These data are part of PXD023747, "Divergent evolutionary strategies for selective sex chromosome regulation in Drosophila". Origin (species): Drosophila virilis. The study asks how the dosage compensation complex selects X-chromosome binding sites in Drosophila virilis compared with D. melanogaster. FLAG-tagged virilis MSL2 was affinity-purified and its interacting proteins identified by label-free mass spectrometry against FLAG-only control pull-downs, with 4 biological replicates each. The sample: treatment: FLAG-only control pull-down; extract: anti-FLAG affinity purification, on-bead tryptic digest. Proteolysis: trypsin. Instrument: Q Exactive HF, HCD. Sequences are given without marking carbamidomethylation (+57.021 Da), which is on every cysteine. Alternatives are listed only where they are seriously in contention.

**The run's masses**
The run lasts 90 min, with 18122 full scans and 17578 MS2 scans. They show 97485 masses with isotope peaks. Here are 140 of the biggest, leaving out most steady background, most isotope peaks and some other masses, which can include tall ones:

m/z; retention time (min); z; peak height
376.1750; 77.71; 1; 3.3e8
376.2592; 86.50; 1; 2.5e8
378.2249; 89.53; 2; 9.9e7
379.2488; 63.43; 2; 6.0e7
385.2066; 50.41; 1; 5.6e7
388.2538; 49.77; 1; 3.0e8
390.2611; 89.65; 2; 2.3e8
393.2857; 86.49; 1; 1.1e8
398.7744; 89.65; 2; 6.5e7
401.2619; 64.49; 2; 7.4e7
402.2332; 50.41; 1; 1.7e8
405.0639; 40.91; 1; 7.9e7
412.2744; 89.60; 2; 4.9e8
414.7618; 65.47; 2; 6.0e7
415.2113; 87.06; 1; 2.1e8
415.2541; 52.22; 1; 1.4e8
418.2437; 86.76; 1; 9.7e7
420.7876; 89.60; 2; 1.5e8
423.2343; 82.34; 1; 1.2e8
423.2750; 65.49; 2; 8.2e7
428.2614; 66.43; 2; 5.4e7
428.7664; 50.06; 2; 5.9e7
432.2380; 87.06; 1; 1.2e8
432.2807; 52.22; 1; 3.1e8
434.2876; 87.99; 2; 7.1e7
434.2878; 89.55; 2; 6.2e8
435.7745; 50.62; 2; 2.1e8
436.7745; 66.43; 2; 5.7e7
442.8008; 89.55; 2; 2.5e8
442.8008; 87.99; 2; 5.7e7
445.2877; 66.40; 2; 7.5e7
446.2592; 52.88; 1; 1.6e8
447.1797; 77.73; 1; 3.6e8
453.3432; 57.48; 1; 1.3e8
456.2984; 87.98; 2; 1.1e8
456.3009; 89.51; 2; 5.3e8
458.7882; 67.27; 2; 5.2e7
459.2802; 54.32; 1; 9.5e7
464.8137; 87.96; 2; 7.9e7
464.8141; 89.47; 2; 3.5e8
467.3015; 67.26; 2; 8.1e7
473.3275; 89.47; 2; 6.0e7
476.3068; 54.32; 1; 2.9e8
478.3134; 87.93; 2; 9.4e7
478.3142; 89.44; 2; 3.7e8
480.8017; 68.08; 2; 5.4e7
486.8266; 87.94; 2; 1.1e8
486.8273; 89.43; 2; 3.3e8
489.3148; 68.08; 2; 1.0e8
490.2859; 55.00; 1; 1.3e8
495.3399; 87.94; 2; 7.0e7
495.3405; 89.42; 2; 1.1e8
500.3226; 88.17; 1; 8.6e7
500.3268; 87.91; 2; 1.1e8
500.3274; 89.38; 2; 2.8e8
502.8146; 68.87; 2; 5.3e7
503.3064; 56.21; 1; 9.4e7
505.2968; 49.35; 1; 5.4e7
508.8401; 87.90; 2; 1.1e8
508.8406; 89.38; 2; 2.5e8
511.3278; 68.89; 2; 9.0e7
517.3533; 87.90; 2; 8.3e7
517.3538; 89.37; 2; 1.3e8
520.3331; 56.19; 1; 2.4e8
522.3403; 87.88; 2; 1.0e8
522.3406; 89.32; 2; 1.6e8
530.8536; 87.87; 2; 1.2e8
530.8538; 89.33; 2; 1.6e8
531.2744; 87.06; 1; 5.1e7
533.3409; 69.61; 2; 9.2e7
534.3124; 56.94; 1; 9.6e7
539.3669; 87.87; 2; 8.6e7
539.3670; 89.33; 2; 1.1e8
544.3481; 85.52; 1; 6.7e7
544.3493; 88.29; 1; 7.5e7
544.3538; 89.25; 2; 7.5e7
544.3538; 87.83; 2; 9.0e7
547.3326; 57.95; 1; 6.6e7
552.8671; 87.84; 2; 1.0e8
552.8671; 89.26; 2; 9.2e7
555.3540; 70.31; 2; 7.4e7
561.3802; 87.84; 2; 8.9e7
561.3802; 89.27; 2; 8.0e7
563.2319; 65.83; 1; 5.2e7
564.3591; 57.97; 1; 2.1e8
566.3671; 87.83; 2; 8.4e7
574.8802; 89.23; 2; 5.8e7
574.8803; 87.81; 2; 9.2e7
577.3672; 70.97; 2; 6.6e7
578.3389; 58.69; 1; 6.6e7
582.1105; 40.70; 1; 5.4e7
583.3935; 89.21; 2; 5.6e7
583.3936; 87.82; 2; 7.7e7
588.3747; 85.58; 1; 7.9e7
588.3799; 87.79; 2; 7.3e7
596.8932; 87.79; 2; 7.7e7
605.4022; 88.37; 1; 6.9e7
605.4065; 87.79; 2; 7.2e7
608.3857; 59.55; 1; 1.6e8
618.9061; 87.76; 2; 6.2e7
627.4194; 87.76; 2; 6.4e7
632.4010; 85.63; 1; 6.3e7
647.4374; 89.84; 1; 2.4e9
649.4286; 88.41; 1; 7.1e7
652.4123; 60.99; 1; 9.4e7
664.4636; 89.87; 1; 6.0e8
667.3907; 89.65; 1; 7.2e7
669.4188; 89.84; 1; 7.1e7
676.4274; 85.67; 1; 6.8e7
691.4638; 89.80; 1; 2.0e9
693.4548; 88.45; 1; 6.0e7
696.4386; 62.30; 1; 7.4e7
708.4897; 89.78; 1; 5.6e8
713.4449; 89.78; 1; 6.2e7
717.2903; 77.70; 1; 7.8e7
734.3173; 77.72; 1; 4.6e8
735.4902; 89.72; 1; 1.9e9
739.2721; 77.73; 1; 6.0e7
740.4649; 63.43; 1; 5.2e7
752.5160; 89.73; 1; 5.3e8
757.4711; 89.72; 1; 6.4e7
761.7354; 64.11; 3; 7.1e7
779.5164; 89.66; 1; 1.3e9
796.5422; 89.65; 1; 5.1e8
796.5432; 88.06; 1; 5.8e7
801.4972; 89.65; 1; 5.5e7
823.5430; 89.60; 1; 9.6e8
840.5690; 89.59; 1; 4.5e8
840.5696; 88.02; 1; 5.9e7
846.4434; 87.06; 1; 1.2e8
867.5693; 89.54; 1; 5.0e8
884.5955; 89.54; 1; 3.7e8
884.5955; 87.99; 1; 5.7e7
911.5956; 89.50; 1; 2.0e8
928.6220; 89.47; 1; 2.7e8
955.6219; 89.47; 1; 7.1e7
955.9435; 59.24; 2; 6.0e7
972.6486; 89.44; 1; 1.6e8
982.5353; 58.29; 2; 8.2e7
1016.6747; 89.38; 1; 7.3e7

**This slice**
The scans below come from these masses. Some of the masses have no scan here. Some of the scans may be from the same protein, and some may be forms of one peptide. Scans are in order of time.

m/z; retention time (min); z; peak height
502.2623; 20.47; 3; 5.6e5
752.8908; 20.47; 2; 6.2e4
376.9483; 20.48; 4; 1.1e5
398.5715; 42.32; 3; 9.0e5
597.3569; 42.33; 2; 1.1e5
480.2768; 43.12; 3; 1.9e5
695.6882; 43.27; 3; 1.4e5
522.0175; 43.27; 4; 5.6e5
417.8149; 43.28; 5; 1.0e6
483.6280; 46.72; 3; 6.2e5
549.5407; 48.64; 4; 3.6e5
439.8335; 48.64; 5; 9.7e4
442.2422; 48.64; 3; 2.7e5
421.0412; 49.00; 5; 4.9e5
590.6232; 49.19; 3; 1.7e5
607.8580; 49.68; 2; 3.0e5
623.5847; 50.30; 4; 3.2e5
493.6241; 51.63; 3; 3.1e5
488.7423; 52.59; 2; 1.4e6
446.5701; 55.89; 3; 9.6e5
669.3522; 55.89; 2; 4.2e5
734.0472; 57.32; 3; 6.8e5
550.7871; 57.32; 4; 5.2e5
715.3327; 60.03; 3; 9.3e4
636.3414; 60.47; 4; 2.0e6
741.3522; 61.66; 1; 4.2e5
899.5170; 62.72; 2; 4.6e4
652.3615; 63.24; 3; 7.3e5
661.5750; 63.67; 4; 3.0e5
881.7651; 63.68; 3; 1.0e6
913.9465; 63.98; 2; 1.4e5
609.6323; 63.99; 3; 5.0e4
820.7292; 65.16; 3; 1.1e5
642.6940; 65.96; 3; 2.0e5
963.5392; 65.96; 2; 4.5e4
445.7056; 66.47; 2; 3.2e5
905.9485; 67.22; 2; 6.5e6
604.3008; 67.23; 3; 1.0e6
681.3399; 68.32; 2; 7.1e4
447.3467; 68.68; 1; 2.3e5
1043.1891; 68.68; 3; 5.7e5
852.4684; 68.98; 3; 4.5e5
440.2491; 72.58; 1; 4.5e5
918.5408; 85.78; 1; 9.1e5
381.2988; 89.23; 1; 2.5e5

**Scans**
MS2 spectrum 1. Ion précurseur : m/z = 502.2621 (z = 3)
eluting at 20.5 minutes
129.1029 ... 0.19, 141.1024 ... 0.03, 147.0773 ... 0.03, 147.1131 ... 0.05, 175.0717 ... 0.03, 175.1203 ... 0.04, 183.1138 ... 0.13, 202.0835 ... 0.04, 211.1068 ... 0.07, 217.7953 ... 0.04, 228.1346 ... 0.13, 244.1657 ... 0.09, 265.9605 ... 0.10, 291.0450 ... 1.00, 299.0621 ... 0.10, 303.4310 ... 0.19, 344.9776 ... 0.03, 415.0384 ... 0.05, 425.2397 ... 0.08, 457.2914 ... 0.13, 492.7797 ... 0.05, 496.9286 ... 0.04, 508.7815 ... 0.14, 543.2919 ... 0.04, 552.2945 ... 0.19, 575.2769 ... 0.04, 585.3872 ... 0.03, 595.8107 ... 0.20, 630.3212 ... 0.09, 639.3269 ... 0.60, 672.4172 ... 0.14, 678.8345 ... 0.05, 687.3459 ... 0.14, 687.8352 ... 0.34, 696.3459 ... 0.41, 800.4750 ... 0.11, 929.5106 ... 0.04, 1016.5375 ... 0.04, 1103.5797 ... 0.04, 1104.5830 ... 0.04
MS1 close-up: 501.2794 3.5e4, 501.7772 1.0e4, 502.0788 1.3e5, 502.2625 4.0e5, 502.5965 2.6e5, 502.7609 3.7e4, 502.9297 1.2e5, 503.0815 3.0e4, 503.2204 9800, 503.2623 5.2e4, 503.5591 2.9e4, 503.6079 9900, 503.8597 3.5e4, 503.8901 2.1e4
What each peak is:
y1+: 147.1131
y2+: 244.1657
y4+: 457.2914
y5+: 585.3872
y6+: 672.4172
y7+: 800.4750
y8+: 929.5106
y9++: 508.7815
y10+: 1103.5797
y10++: 552.2945
y11++: 595.8107
y12++: 639.3269
y13++: 696.3459
b2+: 228.1346
y1-H2O+: 129.1029
y10-H2O++: 543.2919
y12-H2O++: 630.3212
y13-H2O++: 687.3459
y13-NH3++: 687.8352
b2-NH3+: 211.1068
int. SS-CO: 147.0773
int. SS: 175.0717
int. NS: 202.0835
y10+ isotope: 1104.5830
Match: INSSSSEQSKGRPK
Certainty: firm, 99%

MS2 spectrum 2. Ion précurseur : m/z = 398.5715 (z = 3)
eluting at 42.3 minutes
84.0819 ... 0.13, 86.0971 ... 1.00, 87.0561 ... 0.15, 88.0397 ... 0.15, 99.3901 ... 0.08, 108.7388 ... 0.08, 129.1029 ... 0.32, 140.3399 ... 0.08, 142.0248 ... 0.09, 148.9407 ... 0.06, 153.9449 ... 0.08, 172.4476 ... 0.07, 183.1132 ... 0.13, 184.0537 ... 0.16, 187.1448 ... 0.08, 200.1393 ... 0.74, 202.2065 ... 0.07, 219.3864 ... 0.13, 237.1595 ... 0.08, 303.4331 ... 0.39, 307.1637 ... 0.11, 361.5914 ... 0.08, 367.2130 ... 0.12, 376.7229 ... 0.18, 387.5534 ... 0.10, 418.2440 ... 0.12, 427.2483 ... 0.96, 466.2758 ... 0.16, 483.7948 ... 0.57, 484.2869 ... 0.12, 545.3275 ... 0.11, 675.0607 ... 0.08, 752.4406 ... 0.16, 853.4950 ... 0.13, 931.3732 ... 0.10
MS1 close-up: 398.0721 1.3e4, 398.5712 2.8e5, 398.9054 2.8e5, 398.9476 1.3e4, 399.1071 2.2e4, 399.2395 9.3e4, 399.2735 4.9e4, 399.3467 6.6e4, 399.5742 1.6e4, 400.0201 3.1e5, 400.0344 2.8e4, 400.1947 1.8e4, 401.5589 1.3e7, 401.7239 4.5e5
What each peak is:
y3+: 466.2758
y6+: 752.4406
y6++: 376.7229
y7+: 853.4950
y7++: 427.2483
y8++: 483.7948
y1-H2O+: 129.1029
y7-H2O++: 418.2440
a1+: 87.0561
a2+: 200.1393
imm K-NH3: 84.0819
imm L/I: 86.0971
Match: NLLTGTKYRK
Certainty: good, 90%

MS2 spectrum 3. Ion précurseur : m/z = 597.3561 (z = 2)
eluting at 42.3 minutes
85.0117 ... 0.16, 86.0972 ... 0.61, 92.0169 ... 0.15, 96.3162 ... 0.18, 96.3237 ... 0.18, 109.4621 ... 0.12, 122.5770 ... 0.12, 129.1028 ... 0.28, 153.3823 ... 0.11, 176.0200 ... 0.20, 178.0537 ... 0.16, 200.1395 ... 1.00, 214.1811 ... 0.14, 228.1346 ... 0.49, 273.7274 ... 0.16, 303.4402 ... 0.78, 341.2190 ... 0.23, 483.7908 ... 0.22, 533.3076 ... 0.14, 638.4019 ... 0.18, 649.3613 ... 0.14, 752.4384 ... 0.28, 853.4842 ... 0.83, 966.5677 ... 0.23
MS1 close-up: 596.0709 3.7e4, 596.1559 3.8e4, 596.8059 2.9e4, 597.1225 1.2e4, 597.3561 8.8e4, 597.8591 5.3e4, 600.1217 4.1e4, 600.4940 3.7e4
The same neutral mass as scan 2, at another charge and at about the same time. The peaks in common include that scan's y6+, y7+ and y8++.
What each peak is:
y6+: 752.4384
y7+: 853.4842
y8+: 966.5677
y8++: 483.7908
b2+: 228.1346
b3+: 341.2190
y1-H2O+: 129.1028
a2+: 200.1395
imm L/I: 86.0972
Match: NLLTGTKYRK
Certainty: good, 90%

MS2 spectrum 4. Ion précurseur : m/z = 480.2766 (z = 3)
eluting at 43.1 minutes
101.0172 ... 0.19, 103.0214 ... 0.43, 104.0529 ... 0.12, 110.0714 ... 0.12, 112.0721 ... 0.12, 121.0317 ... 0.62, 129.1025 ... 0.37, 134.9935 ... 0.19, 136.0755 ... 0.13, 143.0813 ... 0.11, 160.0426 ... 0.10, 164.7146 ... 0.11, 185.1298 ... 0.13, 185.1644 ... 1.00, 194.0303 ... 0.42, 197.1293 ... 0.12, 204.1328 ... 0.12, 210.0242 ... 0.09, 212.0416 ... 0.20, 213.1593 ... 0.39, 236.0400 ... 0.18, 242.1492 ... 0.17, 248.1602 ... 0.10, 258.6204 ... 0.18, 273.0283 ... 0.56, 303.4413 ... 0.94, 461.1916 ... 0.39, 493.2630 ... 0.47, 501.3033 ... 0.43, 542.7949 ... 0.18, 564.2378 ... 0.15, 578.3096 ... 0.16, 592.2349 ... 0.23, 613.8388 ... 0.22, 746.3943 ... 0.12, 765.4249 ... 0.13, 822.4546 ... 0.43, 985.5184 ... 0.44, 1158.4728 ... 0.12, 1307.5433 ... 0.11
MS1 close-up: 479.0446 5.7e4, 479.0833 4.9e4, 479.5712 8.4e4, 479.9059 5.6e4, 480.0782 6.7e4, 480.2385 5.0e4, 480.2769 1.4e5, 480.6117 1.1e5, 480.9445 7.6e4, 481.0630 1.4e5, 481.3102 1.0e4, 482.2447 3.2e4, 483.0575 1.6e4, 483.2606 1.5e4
What each peak is:
y2+: 204.1328
y7+: 765.4249
y8+: 822.4546
y9+: 985.5184
y9++: 493.2630
y10++: 542.7949
y11++: 578.3096
y12++: 613.8388
b2+: 213.1593
y1-H2O+: 129.1025
a2+: 185.1644
int. AAV: 242.1492
imm H: 110.0714
imm Y: 136.0755
Match: VLAAVYGPHQAKGK
Certainty: firm, 99%

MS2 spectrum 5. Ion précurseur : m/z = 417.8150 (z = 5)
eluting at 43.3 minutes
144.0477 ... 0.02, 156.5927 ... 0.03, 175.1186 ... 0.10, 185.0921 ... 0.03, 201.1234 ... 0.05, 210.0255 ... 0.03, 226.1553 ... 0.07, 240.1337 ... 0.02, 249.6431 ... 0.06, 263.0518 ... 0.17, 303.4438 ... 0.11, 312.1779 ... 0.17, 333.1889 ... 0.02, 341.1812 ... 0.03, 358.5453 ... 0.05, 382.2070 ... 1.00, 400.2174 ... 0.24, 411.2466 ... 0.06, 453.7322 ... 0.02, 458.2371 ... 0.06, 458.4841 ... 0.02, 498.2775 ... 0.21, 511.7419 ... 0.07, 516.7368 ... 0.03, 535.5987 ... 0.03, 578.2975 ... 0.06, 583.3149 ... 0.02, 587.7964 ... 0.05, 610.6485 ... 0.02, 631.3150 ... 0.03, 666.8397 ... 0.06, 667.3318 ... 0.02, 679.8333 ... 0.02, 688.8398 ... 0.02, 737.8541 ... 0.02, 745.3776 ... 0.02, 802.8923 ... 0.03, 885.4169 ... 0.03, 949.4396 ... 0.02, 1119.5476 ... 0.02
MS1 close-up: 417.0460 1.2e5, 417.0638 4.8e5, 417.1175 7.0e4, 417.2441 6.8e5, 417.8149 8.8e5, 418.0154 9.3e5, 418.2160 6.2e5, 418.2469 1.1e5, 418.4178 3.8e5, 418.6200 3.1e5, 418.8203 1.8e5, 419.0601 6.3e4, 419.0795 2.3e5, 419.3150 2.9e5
What each peak is:
y1+: 175.1186
y2+: 312.1779
y2++: 156.5927
y3+: 411.2466
y4+: 498.2775
y4++: 249.6431
y9+: 885.4169
y10++: 511.7419
y13++: 688.8398
y14++: 745.3776
y15++: 802.8923
y15+++: 535.5987
y16+++: 578.2975
y17+++: 610.6485
b2+: 185.0921
y13-H2O++: 679.8333
int. AAP: 240.1337
int. PKD: 341.1812
Match: (+42.01)-AAAPKDIEKPHGGDSASVHR
Certainty: firm, 99%

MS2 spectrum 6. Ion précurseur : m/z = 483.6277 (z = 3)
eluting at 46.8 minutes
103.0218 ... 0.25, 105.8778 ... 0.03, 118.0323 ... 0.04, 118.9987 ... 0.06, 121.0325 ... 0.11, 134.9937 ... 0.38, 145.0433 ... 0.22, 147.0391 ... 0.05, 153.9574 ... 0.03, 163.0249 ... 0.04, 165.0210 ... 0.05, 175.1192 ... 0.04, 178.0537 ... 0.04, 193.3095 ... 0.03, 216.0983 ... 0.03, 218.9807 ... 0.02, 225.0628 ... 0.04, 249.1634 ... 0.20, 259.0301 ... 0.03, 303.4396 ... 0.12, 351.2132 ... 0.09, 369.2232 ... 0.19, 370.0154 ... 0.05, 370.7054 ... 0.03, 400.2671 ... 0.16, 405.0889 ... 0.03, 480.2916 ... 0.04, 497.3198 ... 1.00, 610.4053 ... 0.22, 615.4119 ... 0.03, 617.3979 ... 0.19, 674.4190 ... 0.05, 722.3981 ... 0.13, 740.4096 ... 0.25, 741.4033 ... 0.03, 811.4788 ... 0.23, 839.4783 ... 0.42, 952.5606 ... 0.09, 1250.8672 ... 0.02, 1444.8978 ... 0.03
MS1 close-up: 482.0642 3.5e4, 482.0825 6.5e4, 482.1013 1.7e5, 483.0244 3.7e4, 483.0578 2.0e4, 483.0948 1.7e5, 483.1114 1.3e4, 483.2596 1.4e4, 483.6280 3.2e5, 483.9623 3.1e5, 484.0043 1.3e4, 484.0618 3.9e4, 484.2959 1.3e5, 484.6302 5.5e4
What each peak is:
y3+: 400.2671
y4+: 497.3198
y4++: 249.1634
y5+: 610.4053
y11++: 617.3979
y12++: 674.4190
b2+: 216.0983
b7+: 740.4096
b7++: 370.7054
b8+: 839.4783
b9+: 952.5606
y4-NH3+: 480.2916
b7-H2O+: 722.3981
a8+: 811.4788
int. PPR: 351.2132
Match: TNLRPASVLPPRK
Certainty: firm, 99%

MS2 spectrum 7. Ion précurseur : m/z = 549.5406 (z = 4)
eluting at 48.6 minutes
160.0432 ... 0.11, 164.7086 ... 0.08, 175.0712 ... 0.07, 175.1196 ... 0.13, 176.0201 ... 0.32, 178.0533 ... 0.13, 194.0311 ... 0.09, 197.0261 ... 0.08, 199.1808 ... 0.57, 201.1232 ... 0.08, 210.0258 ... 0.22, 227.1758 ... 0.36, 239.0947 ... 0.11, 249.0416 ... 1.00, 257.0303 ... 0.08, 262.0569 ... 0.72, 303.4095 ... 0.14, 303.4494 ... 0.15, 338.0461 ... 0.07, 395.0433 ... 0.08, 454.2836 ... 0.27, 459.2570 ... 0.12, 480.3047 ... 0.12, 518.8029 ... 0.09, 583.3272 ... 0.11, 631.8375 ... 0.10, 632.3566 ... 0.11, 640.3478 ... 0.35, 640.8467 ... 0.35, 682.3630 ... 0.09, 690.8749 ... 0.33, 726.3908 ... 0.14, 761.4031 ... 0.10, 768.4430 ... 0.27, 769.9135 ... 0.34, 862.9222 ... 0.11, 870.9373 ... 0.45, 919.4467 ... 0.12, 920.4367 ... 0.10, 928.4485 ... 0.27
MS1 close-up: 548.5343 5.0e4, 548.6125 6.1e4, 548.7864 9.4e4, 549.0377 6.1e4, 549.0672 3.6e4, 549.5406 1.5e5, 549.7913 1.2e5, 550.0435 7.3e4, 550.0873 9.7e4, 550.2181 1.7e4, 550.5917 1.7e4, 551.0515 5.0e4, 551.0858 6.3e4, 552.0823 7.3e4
What each peak is:
y1+: 175.1196
y7++: 454.2836
y8++: 518.8029
y9++: 583.3272
y10++: 640.3478
y11++: 690.8749
y12++: 726.3908
y13++: 769.9135
y15++: 870.9373
y16++: 928.4485
b2+: 227.1758
y10-NH3++: 631.8375
y11-NH3++: 682.3630
y16-H2O++: 919.4467
a2+: 199.1808
y10++ isotope: 640.8467
Match: LLIDSDSATNEEPTHKLRR
Certainty: firm, 99%

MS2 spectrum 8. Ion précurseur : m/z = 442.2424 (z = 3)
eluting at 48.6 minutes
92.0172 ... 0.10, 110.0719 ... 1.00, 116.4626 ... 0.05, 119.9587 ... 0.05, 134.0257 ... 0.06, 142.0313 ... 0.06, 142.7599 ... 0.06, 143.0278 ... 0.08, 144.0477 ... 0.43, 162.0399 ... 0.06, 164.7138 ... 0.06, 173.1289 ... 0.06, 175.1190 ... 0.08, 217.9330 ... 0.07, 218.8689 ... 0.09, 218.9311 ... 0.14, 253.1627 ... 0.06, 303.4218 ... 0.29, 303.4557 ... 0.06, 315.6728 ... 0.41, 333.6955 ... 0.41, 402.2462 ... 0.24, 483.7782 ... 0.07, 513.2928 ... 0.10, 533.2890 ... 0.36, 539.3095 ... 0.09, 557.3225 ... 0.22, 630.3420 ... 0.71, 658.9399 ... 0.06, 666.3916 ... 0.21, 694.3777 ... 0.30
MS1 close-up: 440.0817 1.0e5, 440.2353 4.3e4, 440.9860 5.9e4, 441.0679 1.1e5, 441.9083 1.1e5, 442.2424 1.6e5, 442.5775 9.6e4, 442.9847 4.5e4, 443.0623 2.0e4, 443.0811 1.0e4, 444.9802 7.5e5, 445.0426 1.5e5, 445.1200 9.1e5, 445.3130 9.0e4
What each peak is:
y1+: 175.1190
y3+: 402.2462
y4+: 533.2890
y5+: 630.3420
y5++: 315.6728
b4+: 557.3225
b5+: 694.3777
b2-NH3+: 253.1627
b4-H2O+: 539.3095
imm H: 110.0719
Match: RIWTHPMNLR with an M+1 precursor
Certainty: firm, 99%

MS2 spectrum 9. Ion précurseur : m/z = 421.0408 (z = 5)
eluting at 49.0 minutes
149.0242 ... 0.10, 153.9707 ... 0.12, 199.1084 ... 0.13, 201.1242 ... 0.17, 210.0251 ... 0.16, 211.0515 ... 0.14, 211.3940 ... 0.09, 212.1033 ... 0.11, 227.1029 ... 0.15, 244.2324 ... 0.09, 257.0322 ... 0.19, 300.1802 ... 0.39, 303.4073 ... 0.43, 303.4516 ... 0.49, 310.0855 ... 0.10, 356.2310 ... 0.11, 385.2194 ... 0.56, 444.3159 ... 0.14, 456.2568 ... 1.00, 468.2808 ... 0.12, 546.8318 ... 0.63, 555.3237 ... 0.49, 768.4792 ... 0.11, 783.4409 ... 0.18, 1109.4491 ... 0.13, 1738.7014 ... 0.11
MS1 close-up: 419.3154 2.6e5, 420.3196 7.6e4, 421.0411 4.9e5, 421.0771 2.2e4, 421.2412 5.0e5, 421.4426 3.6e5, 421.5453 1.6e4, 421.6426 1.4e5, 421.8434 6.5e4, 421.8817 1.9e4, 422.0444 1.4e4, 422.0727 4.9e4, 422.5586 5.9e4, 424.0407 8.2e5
What each peak is: no ion series assigned
Match: not identified

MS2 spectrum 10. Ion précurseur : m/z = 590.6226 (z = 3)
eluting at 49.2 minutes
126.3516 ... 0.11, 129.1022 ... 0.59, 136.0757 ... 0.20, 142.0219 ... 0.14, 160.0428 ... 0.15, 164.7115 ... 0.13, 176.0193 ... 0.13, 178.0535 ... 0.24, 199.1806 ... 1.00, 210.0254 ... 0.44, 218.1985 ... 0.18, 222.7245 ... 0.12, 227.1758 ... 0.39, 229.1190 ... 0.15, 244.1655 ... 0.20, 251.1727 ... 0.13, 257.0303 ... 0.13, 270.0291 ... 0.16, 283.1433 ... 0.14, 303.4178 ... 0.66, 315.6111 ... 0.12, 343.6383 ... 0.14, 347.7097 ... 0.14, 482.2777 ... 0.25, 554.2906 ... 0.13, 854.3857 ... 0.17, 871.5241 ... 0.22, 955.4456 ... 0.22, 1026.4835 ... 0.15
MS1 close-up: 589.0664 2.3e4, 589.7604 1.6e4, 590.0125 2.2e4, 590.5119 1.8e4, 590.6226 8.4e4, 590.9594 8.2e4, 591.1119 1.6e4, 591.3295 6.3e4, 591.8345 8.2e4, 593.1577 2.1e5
What each peak is:
y4+: 482.2777
y7+: 854.3857
y8+: 955.4456
y9+: 1026.4835
b2+: 227.1758
y1-H2O+: 129.1022
a2+: 199.1806
Match: LLIDSDSATNEEPTHK
Certainty: good, 90%

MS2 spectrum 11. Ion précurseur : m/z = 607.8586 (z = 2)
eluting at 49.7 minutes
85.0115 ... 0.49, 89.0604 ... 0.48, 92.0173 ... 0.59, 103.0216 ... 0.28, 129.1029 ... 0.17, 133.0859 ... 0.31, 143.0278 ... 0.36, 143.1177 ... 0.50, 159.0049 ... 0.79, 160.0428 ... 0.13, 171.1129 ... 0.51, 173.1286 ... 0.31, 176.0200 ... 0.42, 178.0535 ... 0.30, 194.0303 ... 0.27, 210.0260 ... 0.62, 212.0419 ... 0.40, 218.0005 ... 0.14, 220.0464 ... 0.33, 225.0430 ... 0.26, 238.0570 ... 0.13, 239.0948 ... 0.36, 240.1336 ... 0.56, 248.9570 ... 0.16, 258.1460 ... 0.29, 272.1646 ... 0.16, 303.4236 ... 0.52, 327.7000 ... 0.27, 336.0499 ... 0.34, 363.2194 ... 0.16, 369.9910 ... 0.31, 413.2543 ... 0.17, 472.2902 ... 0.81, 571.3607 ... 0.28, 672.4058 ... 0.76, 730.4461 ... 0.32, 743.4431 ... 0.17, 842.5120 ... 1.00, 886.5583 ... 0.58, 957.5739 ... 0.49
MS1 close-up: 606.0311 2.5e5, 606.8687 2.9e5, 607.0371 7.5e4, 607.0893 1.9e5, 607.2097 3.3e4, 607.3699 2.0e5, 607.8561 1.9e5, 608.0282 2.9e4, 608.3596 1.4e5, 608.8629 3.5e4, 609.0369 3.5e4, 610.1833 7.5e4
What each peak is:
y6+: 730.4461
y9+: 957.5739
b3+: 258.1460
y1-H2O+: 129.1029
b3-H2O+: 240.1336
Match: ASVAGVIEKVNK
Certainty: tentative, 60%
Other possibilities: other (tentative, 40%)

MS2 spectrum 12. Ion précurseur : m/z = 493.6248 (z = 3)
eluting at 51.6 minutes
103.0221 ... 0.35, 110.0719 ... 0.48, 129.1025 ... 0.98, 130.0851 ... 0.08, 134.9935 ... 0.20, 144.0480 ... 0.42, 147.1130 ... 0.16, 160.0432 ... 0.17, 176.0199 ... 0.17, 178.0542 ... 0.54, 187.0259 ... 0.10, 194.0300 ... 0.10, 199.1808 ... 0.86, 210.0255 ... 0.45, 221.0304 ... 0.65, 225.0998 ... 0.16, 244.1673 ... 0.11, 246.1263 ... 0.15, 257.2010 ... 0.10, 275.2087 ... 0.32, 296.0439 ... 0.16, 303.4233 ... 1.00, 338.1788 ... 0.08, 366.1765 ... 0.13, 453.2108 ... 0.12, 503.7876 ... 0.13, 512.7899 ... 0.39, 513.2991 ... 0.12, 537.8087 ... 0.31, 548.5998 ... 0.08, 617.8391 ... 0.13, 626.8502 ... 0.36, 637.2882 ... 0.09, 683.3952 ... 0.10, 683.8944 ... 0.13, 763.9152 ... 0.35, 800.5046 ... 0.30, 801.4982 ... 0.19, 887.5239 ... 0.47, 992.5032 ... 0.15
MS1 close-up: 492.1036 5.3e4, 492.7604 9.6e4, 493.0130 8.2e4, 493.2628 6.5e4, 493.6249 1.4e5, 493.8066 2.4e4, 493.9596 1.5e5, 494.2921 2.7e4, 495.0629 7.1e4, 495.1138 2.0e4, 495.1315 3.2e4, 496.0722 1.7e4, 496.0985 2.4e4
What each peak is:
y1+: 147.1130
y2+: 275.2087
y8+: 887.5239
y9++: 512.7899
y11++: 626.8502
y12++: 683.3952
b9+: 992.5032
y1-H2O+: 129.1025
y1-NH3+: 130.0851
y9-H2O++: 503.7876
y11-H2O++: 617.8391
a2+: 199.1808
int. DLH: 366.1765
int. DLHS: 453.2108
imm H: 110.0719
y12++ isotope: 683.8944
Match: IIDLHSPSEIVKK
Certainty: firm, 99%

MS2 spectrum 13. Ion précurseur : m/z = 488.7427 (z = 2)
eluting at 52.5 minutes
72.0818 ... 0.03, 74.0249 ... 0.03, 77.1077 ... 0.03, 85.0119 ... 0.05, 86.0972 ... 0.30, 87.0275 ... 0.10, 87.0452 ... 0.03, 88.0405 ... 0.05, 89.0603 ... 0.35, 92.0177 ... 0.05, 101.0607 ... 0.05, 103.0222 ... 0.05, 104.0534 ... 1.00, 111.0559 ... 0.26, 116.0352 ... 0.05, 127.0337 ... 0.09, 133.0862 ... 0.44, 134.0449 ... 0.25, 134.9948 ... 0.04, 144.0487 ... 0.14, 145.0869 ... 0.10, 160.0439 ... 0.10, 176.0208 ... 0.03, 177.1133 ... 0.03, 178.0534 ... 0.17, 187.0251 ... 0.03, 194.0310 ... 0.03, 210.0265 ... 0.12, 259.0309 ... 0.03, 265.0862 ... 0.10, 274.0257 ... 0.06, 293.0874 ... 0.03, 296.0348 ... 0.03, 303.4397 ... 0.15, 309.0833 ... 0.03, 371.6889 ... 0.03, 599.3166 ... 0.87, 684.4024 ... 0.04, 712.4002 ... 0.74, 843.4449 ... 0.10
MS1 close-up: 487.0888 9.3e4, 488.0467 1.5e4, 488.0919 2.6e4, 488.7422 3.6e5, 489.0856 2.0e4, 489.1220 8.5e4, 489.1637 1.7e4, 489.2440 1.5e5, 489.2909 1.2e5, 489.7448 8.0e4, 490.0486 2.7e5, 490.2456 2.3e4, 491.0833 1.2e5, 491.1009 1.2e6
What each peak is:
y1+: 134.0449
y2+: 265.0862
b5+: 599.3166
b6+: 712.4002
b7+: 843.4449
y1-H2O+: 116.0352
a6+: 684.4024
imm V: 72.0818
imm L/I: 86.0972
imm D: 88.0405
imm M: 104.0534
Match: LRDVDLMD
Certainty: fair, 80%
Other possibilities: other (speculative, 20%)

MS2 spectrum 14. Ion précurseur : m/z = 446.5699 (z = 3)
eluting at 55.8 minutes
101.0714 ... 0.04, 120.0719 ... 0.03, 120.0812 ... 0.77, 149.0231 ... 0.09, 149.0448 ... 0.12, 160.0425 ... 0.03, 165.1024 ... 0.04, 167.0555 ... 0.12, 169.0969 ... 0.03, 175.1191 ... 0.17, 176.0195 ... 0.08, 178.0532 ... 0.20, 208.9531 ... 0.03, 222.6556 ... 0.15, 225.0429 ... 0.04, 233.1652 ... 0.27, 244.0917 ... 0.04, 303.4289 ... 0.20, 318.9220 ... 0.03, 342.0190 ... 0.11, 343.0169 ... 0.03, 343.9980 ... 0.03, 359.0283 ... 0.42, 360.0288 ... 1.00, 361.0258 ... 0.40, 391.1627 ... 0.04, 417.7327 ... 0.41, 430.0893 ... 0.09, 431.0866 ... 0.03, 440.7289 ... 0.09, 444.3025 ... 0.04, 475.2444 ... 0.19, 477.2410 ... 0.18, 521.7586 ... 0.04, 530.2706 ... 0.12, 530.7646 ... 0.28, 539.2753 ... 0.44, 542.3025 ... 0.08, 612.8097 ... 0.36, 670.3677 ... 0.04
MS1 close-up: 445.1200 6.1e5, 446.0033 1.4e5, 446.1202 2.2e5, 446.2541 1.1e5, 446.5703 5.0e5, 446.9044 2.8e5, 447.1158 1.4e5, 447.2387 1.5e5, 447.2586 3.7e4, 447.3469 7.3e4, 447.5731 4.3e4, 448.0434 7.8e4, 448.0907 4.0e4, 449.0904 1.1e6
What each peak is:
y1+: 175.1191
y3+: 444.3025
y3++: 222.6556
y6++: 417.7327
y7++: 475.2444
y8++: 539.2753
y9++: 612.8097
y4-NH3+: 542.3025
y5-NH3+: 670.3677
y8-H2O++: 530.2706
y8-NH3++: 530.7646
a2+: 233.1652
int. QD: 244.0917
int. FQD: 391.1627
imm Q: 101.0714
imm F: 120.0812
Match: LFQDFQDLRR
Certainty: firm, 99%

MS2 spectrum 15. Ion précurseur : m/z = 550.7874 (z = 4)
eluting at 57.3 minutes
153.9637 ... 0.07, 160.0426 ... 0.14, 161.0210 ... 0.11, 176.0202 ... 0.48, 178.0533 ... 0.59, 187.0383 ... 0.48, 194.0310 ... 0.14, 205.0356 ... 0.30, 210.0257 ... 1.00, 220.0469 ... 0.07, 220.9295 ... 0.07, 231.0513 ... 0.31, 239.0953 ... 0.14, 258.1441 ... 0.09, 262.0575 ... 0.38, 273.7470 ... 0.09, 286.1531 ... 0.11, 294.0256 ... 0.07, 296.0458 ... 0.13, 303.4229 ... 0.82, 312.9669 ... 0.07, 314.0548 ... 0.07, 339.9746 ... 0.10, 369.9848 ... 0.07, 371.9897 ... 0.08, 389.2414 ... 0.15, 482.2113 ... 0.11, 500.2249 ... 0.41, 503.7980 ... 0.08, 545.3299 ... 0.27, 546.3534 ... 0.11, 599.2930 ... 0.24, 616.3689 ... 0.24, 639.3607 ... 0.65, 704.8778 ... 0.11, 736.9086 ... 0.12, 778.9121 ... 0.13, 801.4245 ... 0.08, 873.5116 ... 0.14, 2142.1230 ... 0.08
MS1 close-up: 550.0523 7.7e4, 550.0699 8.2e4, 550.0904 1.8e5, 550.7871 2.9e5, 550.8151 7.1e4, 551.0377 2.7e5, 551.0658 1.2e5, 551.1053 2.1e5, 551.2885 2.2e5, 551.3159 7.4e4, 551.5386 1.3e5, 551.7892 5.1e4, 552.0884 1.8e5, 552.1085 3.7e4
What each peak is:
y3+: 389.2414
y5+: 545.3299
y6+: 616.3689
y9+: 873.5116
y14++: 736.9086
y15++: 801.4245
b5+: 500.2249
b6+: 599.2930
y2-H2O+: 258.1441
b5-H2O+: 482.2113
Match: GHGTFVEDENIKASVAGVIEK
Certainty: good, 90%

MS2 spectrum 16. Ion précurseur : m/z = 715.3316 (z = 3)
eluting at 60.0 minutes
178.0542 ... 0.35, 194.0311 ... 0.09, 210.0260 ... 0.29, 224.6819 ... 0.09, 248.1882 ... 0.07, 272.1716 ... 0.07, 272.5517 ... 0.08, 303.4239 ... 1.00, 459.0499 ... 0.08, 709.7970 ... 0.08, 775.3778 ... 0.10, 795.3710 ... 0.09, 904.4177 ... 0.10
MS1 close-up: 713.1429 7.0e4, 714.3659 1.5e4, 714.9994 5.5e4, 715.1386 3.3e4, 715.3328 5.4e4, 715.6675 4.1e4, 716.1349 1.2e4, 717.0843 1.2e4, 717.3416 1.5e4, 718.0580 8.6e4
What each peak is:
y2+: 272.1716
y7+: 775.3778
y8+: 904.4177
b8+: 795.3710
Match: ATDHGAELVMDVEMTEAAPR with an M+1 precursor
Certainty: tentative, 60%
Other possibilities: other (tentative, 40%)

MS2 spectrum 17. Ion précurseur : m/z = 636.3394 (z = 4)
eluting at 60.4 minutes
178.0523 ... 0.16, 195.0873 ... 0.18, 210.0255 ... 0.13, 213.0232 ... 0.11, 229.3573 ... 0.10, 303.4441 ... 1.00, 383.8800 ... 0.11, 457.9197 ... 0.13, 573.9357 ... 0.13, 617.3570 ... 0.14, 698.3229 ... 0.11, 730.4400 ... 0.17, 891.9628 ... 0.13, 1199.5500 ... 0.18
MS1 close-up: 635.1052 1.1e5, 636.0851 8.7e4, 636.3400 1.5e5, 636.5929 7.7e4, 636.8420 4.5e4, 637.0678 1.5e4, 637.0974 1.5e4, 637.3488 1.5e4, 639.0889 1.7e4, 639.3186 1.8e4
What each peak is:
y5+: 617.3570
y6+: 730.4400
b2+: 195.0873
b11+: 1199.5500
Match: GHGTFVEDENIKASVAGVIEKVNK with an M+1 precursor
Certainty: tentative, 60%
Other possibilities: other (tentative, 40%)

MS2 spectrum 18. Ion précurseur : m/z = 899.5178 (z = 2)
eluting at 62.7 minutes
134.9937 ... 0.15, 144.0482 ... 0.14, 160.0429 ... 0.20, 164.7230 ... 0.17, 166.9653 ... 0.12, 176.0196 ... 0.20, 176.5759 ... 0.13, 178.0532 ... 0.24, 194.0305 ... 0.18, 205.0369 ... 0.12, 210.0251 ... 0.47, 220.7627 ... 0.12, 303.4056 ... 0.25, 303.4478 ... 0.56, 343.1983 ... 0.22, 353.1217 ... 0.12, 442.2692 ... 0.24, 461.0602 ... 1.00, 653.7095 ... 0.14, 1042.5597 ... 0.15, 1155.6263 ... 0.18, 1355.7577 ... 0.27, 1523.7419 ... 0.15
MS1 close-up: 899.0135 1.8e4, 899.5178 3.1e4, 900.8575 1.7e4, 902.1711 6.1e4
What each peak is:
y9+: 1042.5597
y10+: 1155.6263
y12+: 1355.7577
b3+: 343.1983
b4+: 442.2692
Match: TLQVVTLSHTLLTNTR with an M+1 precursor
Certainty: good, 90%

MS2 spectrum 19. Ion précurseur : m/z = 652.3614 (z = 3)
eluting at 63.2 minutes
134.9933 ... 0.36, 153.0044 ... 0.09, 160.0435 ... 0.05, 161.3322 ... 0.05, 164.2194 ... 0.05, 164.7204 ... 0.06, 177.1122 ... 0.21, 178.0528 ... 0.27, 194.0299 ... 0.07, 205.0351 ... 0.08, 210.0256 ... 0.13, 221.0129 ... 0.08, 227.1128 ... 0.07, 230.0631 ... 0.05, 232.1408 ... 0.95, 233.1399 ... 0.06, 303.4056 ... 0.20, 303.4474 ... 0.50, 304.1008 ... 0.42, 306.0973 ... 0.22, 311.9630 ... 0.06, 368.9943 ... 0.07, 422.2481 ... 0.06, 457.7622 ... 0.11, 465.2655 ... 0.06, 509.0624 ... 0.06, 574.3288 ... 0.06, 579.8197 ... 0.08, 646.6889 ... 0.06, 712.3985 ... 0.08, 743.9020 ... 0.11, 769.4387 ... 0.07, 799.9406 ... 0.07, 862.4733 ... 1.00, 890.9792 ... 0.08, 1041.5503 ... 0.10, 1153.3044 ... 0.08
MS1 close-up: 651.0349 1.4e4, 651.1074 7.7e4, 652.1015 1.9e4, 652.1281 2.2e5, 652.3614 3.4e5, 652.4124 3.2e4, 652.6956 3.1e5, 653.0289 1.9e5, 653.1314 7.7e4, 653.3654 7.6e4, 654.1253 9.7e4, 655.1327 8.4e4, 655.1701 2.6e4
What each peak is:
y2+: 232.1408
y8++: 457.7622
y14++: 799.9406
b6+: 712.3985
b9+: 1041.5503
b15++: 862.4733
b16++: 890.9792
y7-NH3+: 769.4387
prec-NH3+++: 646.6889
Match: (+42.01)-ASRIELLSEQGLRLDGR
Certainty: fair, 75%
Other possibilities: other (speculative, 25%)

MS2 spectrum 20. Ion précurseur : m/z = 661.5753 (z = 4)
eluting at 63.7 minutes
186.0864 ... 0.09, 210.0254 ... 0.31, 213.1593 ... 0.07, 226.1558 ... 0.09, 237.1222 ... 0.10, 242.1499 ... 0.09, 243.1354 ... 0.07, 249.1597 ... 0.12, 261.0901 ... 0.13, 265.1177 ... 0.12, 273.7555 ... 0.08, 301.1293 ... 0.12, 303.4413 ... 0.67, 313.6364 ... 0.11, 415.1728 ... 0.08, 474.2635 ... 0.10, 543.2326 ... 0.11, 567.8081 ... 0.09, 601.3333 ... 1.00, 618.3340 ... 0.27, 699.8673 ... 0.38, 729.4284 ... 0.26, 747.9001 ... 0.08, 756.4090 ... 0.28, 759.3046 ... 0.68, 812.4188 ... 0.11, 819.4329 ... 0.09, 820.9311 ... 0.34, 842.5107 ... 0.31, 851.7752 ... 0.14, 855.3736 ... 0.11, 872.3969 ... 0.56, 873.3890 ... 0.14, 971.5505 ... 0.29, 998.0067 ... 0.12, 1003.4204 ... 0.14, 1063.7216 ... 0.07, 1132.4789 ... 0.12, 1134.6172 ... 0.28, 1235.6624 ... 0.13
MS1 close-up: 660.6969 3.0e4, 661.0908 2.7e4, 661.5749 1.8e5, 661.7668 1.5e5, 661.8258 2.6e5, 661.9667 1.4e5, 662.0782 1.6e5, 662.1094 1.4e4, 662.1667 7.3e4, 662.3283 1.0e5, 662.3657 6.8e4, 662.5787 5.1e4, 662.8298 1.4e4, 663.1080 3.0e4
What each peak is:
y5+: 601.3333
y6+: 729.4284
y7+: 842.5107
y8+: 971.5505
y9+: 1134.6172
y9++: 567.8081
y10+: 1235.6624
y10++: 618.3340
y11++: 699.8673
y12++: 756.4090
y13++: 820.9311
b2+: 301.1293
b3+: 415.1728
b4+: 543.2326
b6+: 759.3046
b7+: 872.3969
b8+: 1003.4204
b9+: 1132.4789
y12-NH3++: 747.9001
y13-NH3++: 812.4188
b5-H2O++: 313.6364
b7-NH3+: 855.3736
int. KP: 226.1558
int. YT-CO: 237.1222
int. EL: 243.1354
int. ME: 261.0901
int. YT: 265.1177
Match: HYNQTDLMELYTYELKPTVER
Certainty: firm, 99%

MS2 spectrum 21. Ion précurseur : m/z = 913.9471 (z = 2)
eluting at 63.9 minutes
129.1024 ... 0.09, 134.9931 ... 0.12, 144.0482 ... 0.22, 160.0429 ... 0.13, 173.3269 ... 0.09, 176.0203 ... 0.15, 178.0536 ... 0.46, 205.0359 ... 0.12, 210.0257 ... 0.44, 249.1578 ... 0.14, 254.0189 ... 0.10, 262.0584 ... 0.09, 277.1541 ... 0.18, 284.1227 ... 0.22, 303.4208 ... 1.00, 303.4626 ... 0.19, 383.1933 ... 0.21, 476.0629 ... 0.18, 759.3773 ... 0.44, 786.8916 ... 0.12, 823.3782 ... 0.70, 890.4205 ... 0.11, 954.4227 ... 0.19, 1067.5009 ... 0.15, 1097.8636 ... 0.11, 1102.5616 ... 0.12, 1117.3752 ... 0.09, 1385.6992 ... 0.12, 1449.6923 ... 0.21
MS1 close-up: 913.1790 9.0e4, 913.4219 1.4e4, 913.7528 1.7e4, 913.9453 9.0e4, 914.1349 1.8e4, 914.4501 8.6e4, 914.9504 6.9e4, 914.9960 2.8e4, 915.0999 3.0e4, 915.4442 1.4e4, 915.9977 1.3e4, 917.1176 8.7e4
What each peak is:
y7+: 823.3782
y8+: 954.4227
y9+: 1067.5009
y13+: 1449.6923
b2+: 277.1541
y7-CH4SO+: 759.3773
y8-CH4SO+: 890.4205
y13-CH4SO+: 1385.6992
a2+: 249.1578
int. PGE: 284.1227
int. PGEV: 383.1933
Match: IYTPGEVLMPEAGFM(+15.99)R
Certainty: good, 90%

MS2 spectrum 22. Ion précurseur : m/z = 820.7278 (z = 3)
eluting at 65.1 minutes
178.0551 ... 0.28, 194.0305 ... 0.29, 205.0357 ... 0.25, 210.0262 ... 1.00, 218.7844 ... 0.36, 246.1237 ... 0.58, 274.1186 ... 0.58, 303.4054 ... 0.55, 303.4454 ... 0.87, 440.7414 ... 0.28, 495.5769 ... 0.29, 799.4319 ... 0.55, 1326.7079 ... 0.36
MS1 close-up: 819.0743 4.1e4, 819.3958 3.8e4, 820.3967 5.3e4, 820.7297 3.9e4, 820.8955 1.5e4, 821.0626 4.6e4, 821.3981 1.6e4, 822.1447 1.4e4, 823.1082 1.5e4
What each peak is:
y7+: 799.4319
y12+: 1326.7079
b2+: 274.1186
a2+: 246.1237
Match: SWSEETAAAEAAVEDLPNVGEKR with an M+1 precursor
Certainty: tentative, 60%
Other possibilities: other (tentative, 40%)

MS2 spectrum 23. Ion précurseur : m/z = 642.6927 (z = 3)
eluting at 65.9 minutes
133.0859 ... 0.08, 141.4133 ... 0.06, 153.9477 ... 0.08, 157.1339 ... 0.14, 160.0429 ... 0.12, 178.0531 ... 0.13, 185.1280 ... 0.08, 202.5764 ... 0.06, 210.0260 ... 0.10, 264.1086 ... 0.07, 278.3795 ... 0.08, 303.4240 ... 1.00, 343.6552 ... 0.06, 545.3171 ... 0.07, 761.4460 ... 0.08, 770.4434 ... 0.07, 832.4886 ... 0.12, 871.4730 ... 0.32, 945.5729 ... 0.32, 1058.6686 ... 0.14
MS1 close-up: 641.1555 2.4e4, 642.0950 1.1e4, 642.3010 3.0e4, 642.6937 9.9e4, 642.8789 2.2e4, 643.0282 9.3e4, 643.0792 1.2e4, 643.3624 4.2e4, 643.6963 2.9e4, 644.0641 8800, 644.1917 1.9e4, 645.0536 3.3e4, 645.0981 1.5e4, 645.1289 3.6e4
What each peak is:
y7+: 761.4460
y8+: 832.4886
y9+: 945.5729
y10+: 1058.6686
y15++: 770.4434
y17++: 871.4730
b2+: 185.1280
a2+: 157.1339
Match: LADSGLSSHILASSVSLLR
Certainty: good, 90%

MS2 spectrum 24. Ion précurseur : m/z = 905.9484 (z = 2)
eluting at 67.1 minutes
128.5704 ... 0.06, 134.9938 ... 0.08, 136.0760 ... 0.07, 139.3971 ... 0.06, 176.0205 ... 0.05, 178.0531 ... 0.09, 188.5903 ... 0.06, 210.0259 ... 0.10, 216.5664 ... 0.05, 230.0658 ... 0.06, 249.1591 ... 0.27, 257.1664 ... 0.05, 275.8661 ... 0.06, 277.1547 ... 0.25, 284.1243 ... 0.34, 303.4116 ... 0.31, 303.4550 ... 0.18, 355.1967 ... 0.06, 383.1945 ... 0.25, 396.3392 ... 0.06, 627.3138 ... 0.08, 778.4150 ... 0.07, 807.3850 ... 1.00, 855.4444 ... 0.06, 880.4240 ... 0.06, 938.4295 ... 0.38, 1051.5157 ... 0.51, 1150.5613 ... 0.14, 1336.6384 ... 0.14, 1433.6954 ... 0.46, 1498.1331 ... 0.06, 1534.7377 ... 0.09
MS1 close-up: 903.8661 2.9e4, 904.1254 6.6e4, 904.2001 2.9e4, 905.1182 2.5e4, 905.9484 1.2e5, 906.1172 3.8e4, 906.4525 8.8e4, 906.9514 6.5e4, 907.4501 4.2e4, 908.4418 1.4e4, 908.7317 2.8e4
Relative to scan 21, this peptide measures about 16.00 Da lighter. Shared peaks include scan 21's b2+. Moved by the same mass: scan 21's y7+ to 807.3850, y8+ to 938.4295, y9+ to 1051.5157, y13+ to 1433.6954.
What each peak is:
y7+: 807.3850
y8+: 938.4295
y9+: 1051.5157
y10+: 1150.5613
y12+: 1336.6384
y13+: 1433.6954
y14+: 1534.7377
b2+: 277.1547
a2+: 249.1591
int. PGE: 284.1243
int. PGEV: 383.1945
int. PGEVLM: 627.3138
imm Y: 136.0760
Match: IYTPGEVLMPEAGFMR
Certainty: good, 90%

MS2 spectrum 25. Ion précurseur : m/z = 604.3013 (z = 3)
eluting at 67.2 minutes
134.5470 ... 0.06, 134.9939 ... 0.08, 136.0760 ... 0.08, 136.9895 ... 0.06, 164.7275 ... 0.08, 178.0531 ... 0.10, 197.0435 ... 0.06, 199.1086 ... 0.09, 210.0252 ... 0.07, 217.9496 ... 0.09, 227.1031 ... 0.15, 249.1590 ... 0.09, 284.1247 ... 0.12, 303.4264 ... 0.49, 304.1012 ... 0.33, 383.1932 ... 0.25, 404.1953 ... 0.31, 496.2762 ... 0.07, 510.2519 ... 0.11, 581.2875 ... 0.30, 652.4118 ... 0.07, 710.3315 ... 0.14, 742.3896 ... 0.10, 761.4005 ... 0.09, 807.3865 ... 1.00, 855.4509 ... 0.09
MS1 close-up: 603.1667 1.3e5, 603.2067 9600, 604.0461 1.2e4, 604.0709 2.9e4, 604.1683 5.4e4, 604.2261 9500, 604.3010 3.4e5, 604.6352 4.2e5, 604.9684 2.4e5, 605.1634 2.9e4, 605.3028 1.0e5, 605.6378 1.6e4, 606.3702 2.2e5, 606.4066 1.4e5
What each peak is:
y4+: 510.2519
y5+: 581.2875
y6+: 710.3315
y7+: 807.3865
y7++: 404.1953
a2+: 249.1590
int. TP: 199.1086
int. PE: 227.1031
int. PGE: 284.1247
int. PGEV: 383.1932
int. PGEVL: 496.2762
imm Y: 136.0760
Match: IYTPGEVLMPEAGFMR
Certainty: good, 90%

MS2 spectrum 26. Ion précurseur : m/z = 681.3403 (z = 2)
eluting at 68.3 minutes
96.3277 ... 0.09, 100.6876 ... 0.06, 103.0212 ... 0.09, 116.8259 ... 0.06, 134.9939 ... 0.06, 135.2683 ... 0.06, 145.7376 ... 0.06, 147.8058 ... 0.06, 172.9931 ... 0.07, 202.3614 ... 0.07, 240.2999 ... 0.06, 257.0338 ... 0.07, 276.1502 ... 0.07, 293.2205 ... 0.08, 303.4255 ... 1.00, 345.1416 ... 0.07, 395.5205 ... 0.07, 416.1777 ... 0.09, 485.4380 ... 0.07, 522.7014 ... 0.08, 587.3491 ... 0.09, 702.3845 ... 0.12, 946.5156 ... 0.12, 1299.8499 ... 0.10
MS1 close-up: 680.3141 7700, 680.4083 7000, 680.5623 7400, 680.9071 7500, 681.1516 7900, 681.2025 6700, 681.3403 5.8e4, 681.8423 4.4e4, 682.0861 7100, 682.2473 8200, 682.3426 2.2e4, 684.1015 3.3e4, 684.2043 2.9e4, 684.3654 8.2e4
What each peak is:
y5+: 587.3491
y6+: 702.3845
y8+: 946.5156
b3+: 345.1416
b4+: 416.1777
Match: (+42.01)-STNAMIDLALDR
Certainty: good, 90%

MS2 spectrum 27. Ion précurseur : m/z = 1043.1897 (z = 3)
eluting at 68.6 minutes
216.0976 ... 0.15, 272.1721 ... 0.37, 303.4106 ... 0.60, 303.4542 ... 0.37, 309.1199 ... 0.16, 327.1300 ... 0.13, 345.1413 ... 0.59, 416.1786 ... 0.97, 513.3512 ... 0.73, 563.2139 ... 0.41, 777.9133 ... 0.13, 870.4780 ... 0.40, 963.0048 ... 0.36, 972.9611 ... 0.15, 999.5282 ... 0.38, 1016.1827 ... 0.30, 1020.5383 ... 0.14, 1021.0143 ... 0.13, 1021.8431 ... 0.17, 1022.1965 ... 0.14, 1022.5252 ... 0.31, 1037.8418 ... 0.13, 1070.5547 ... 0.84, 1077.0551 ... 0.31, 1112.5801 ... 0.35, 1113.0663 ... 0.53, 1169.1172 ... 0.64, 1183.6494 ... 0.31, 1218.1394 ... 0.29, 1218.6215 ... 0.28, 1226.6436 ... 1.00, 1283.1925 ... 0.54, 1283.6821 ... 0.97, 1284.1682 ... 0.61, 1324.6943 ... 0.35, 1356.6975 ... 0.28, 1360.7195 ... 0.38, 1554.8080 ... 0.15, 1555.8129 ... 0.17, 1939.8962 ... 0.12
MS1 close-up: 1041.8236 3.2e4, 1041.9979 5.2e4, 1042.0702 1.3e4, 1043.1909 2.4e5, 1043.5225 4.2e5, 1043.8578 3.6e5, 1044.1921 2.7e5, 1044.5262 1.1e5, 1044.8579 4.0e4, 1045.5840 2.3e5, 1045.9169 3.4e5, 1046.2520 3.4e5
What each peak is:
y2+: 272.1721
y4+: 513.3512
y7+: 870.4780
y8+: 999.5282
y9+: 1070.5547
y10+: 1183.6494
y13+: 1554.8080
y13++: 777.9133
y16++: 963.0048
y18++: 1077.0551
y19++: 1112.5801
y20++: 1169.1172
y21++: 1226.6436
y23++: 1356.6975
b3+: 345.1413
b4+: 416.1786
b5+: 563.2139
b17++: 972.9611
y23-CH4SO++: 1324.6943
b3-H2O+: 327.1300
int. TN: 216.0976
y13+ isotope: 1555.8129
Match: (+42.01)-STNAM(+15.99)IDLALDRVDWNALAENQDKLPR
Certainty: firm, 99%

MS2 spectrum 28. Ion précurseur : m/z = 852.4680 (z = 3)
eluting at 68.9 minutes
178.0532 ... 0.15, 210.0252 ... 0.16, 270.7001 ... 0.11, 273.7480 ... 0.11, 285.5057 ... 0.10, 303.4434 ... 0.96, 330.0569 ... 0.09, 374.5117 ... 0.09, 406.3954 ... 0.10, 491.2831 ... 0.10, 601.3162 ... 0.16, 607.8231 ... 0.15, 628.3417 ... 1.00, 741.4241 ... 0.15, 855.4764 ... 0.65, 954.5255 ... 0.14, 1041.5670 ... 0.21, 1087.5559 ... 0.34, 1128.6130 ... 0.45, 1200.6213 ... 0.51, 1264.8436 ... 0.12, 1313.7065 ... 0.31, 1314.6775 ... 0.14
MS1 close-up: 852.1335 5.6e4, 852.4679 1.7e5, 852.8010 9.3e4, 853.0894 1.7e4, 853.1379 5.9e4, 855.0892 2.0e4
What each peak is:
y6+: 628.3417
y7+: 741.4241
y8+: 855.4764
y9+: 954.5255
y10+: 1041.5670
y11+: 1128.6130
b11+: 1200.6213
b12+: 1313.7065
Match: VDTNSRLDSVLLLSSVNLPGGELR with an M+1 precursor
Certainty: good, 90%

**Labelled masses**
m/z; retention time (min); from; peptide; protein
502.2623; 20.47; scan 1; INSSSSEQSKGRPK; DNA helicase (B4M466)
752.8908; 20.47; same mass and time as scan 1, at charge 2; INSSSSEQSKGRPK; DNA helicase (B4M466)
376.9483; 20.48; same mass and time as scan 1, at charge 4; INSSSSEQSKGRPK; DNA helicase (B4M466)
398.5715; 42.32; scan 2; NLLTGTKYRK; Large ribosomal subunit protein eL28 (B4MFW1)
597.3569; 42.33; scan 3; NLLTGTKYRK; Large ribosomal subunit protein eL28 (B4MFW1)
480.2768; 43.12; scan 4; VLAAVYGPHQAKGK; Uncharacterized protein (B4M9A1)
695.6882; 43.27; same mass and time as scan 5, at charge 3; (+42.01)-AAAPKDIEKPHGGDSASVHR; Small ribosomal subunit protein uS10 (B4LWK1)
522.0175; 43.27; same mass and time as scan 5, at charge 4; (+42.01)-AAAPKDIEKPHGGDSASVHR; Small ribosomal subunit protein uS10 (B4LWK1)
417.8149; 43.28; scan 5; (+42.01)-AAAPKDIEKPHGGDSASVHR; Small ribosomal subunit protein uS10 (B4LWK1)
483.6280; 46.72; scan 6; TNLRPASVLPPRK; DNA helicase (B4M466)
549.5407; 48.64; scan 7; LLIDSDSATNEEPTHKLRR; DNA helicase (B4M466)
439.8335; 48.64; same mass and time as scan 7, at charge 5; LLIDSDSATNEEPTHKLRR; DNA helicase (B4M466)
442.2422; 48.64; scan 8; RIWTHPMNLR with an M+1 precursor; DNA helicase (B4M466)
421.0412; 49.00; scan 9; no label; -
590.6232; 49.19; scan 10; LLIDSDSATNEEPTHK; DNA helicase (B4M466)
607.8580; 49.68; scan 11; ASVAGVIEKVNK (uncertain); Exosome complex component RRP4 (B4LLW4), if the peptide is right
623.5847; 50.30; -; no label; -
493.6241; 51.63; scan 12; IIDLHSPSEIVKK; Small ribosomal subunit protein uS10 (B4LWK1)
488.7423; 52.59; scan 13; LRDVDLMD (uncertain); Exosome complex component RRP4 (B4LLW4), if the peptide is right
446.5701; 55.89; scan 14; LFQDFQDLRR; DNA helicase (B4M466)
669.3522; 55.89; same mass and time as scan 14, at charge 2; LFQDFQDLRR; DNA helicase (B4M466)
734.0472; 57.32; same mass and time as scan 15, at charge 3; GHGTFVEDENIKASVAGVIEK; Exosome complex component RRP4 (B4LLW4)
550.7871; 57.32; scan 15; GHGTFVEDENIKASVAGVIEK; Exosome complex component RRP4 (B4LLW4)
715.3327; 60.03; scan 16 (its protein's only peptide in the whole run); ATDHGAELVMDVEMTEAAPR with an M+1 precursor (uncertain); ELYS-like domain-containing protein (B4MAQ3), if the peptide is right (rests on one peptide)
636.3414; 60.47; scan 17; GHGTFVEDENIKASVAGVIEKVNK with an M+1 precursor (uncertain); Exosome complex component RRP4 (B4LLW4), if the peptide is right
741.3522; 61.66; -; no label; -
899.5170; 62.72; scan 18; TLQVVTLSHTLLTNTR with an M+1 precursor; DNA helicase (B4M466)
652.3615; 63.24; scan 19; (+42.01)-ASRIELLSEQGLRLDGR (uncertain); Uncharacterized protein (B4M9A1), if the peptide is right
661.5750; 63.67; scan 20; HYNQTDLMELYTYELKPTVER; DNA helicase (B4M466)
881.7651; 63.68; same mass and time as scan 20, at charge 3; HYNQTDLMELYTYELKPTVER; DNA helicase (B4M466)
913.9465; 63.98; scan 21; IYTPGEVLMPEAGFM(+15.99)R; Exosome complex component RRP4 (B4LLW4)
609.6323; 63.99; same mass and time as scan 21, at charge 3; IYTPGEVLMPEAGFM(+15.99)R; Exosome complex component RRP4 (B4LLW4)
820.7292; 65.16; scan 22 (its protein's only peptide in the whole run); SWSEETAAAEAAVEDLPNVGEKR with an M+1 precursor (uncertain); La-related protein 1 (B4LYK3), if the peptide is right (rests on one peptide)
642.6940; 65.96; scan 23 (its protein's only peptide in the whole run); LADSGLSSHILASSVSLLR; SWI/SNF Subunit INI1 DNA binding domain-containing protein (B4LZC1) (rests on one peptide)
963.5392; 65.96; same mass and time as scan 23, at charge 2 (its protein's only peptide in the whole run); LADSGLSSHILASSVSLLR; SWI/SNF Subunit INI1 DNA binding domain-containing protein (B4LZC1) (rests on one peptide)
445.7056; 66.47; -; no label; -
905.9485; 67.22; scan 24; IYTPGEVLMPEAGFMR; Exosome complex component RRP4 (B4LLW4)
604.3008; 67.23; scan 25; IYTPGEVLMPEAGFMR; Exosome complex component RRP4 (B4LLW4)
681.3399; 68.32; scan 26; (+42.01)-STNAMIDLALDR; Exosome complex component RRP4 (B4LLW4)
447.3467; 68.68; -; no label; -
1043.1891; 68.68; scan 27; (+42.01)-STNAM(+15.99)IDLALDRVDWNALAENQDKLPR; Exosome complex component RRP4 (B4LLW4)
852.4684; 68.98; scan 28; VDTNSRLDSVLLLSSVNLPGGELR with an M+1 precursor; Exosome complex component RRP4 (B4LLW4)
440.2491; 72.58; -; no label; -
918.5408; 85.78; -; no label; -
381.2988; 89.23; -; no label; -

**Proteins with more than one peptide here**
- Scans 1, 6, 7, 8, 10, 14, 18 and 20: 8 peptides of DNA helicase (Dvir\GJ10883, B4M466). These scans cover residues 145-157, 192-205, 217-235, 503-518, 772-790 and 1087-1107 of its 1315 residues.
- Scans 5 and 12: 2 peptides of Small ribosomal subunit protein uS10 (Dvir\GJ24272, B4LWK1). These scans cover residues 2-21 and 90-102 of its 120 residues.
- Scans 15, 21, 24, 25, 26, 27 and 28: 5 peptides of Exosome complex component RRP4 (Dvir\GJ20003, B4LLW4). These scans cover residues 2-65 and 101-124 of its 300 residues. Scans 11, 13 and 17 may belong here too.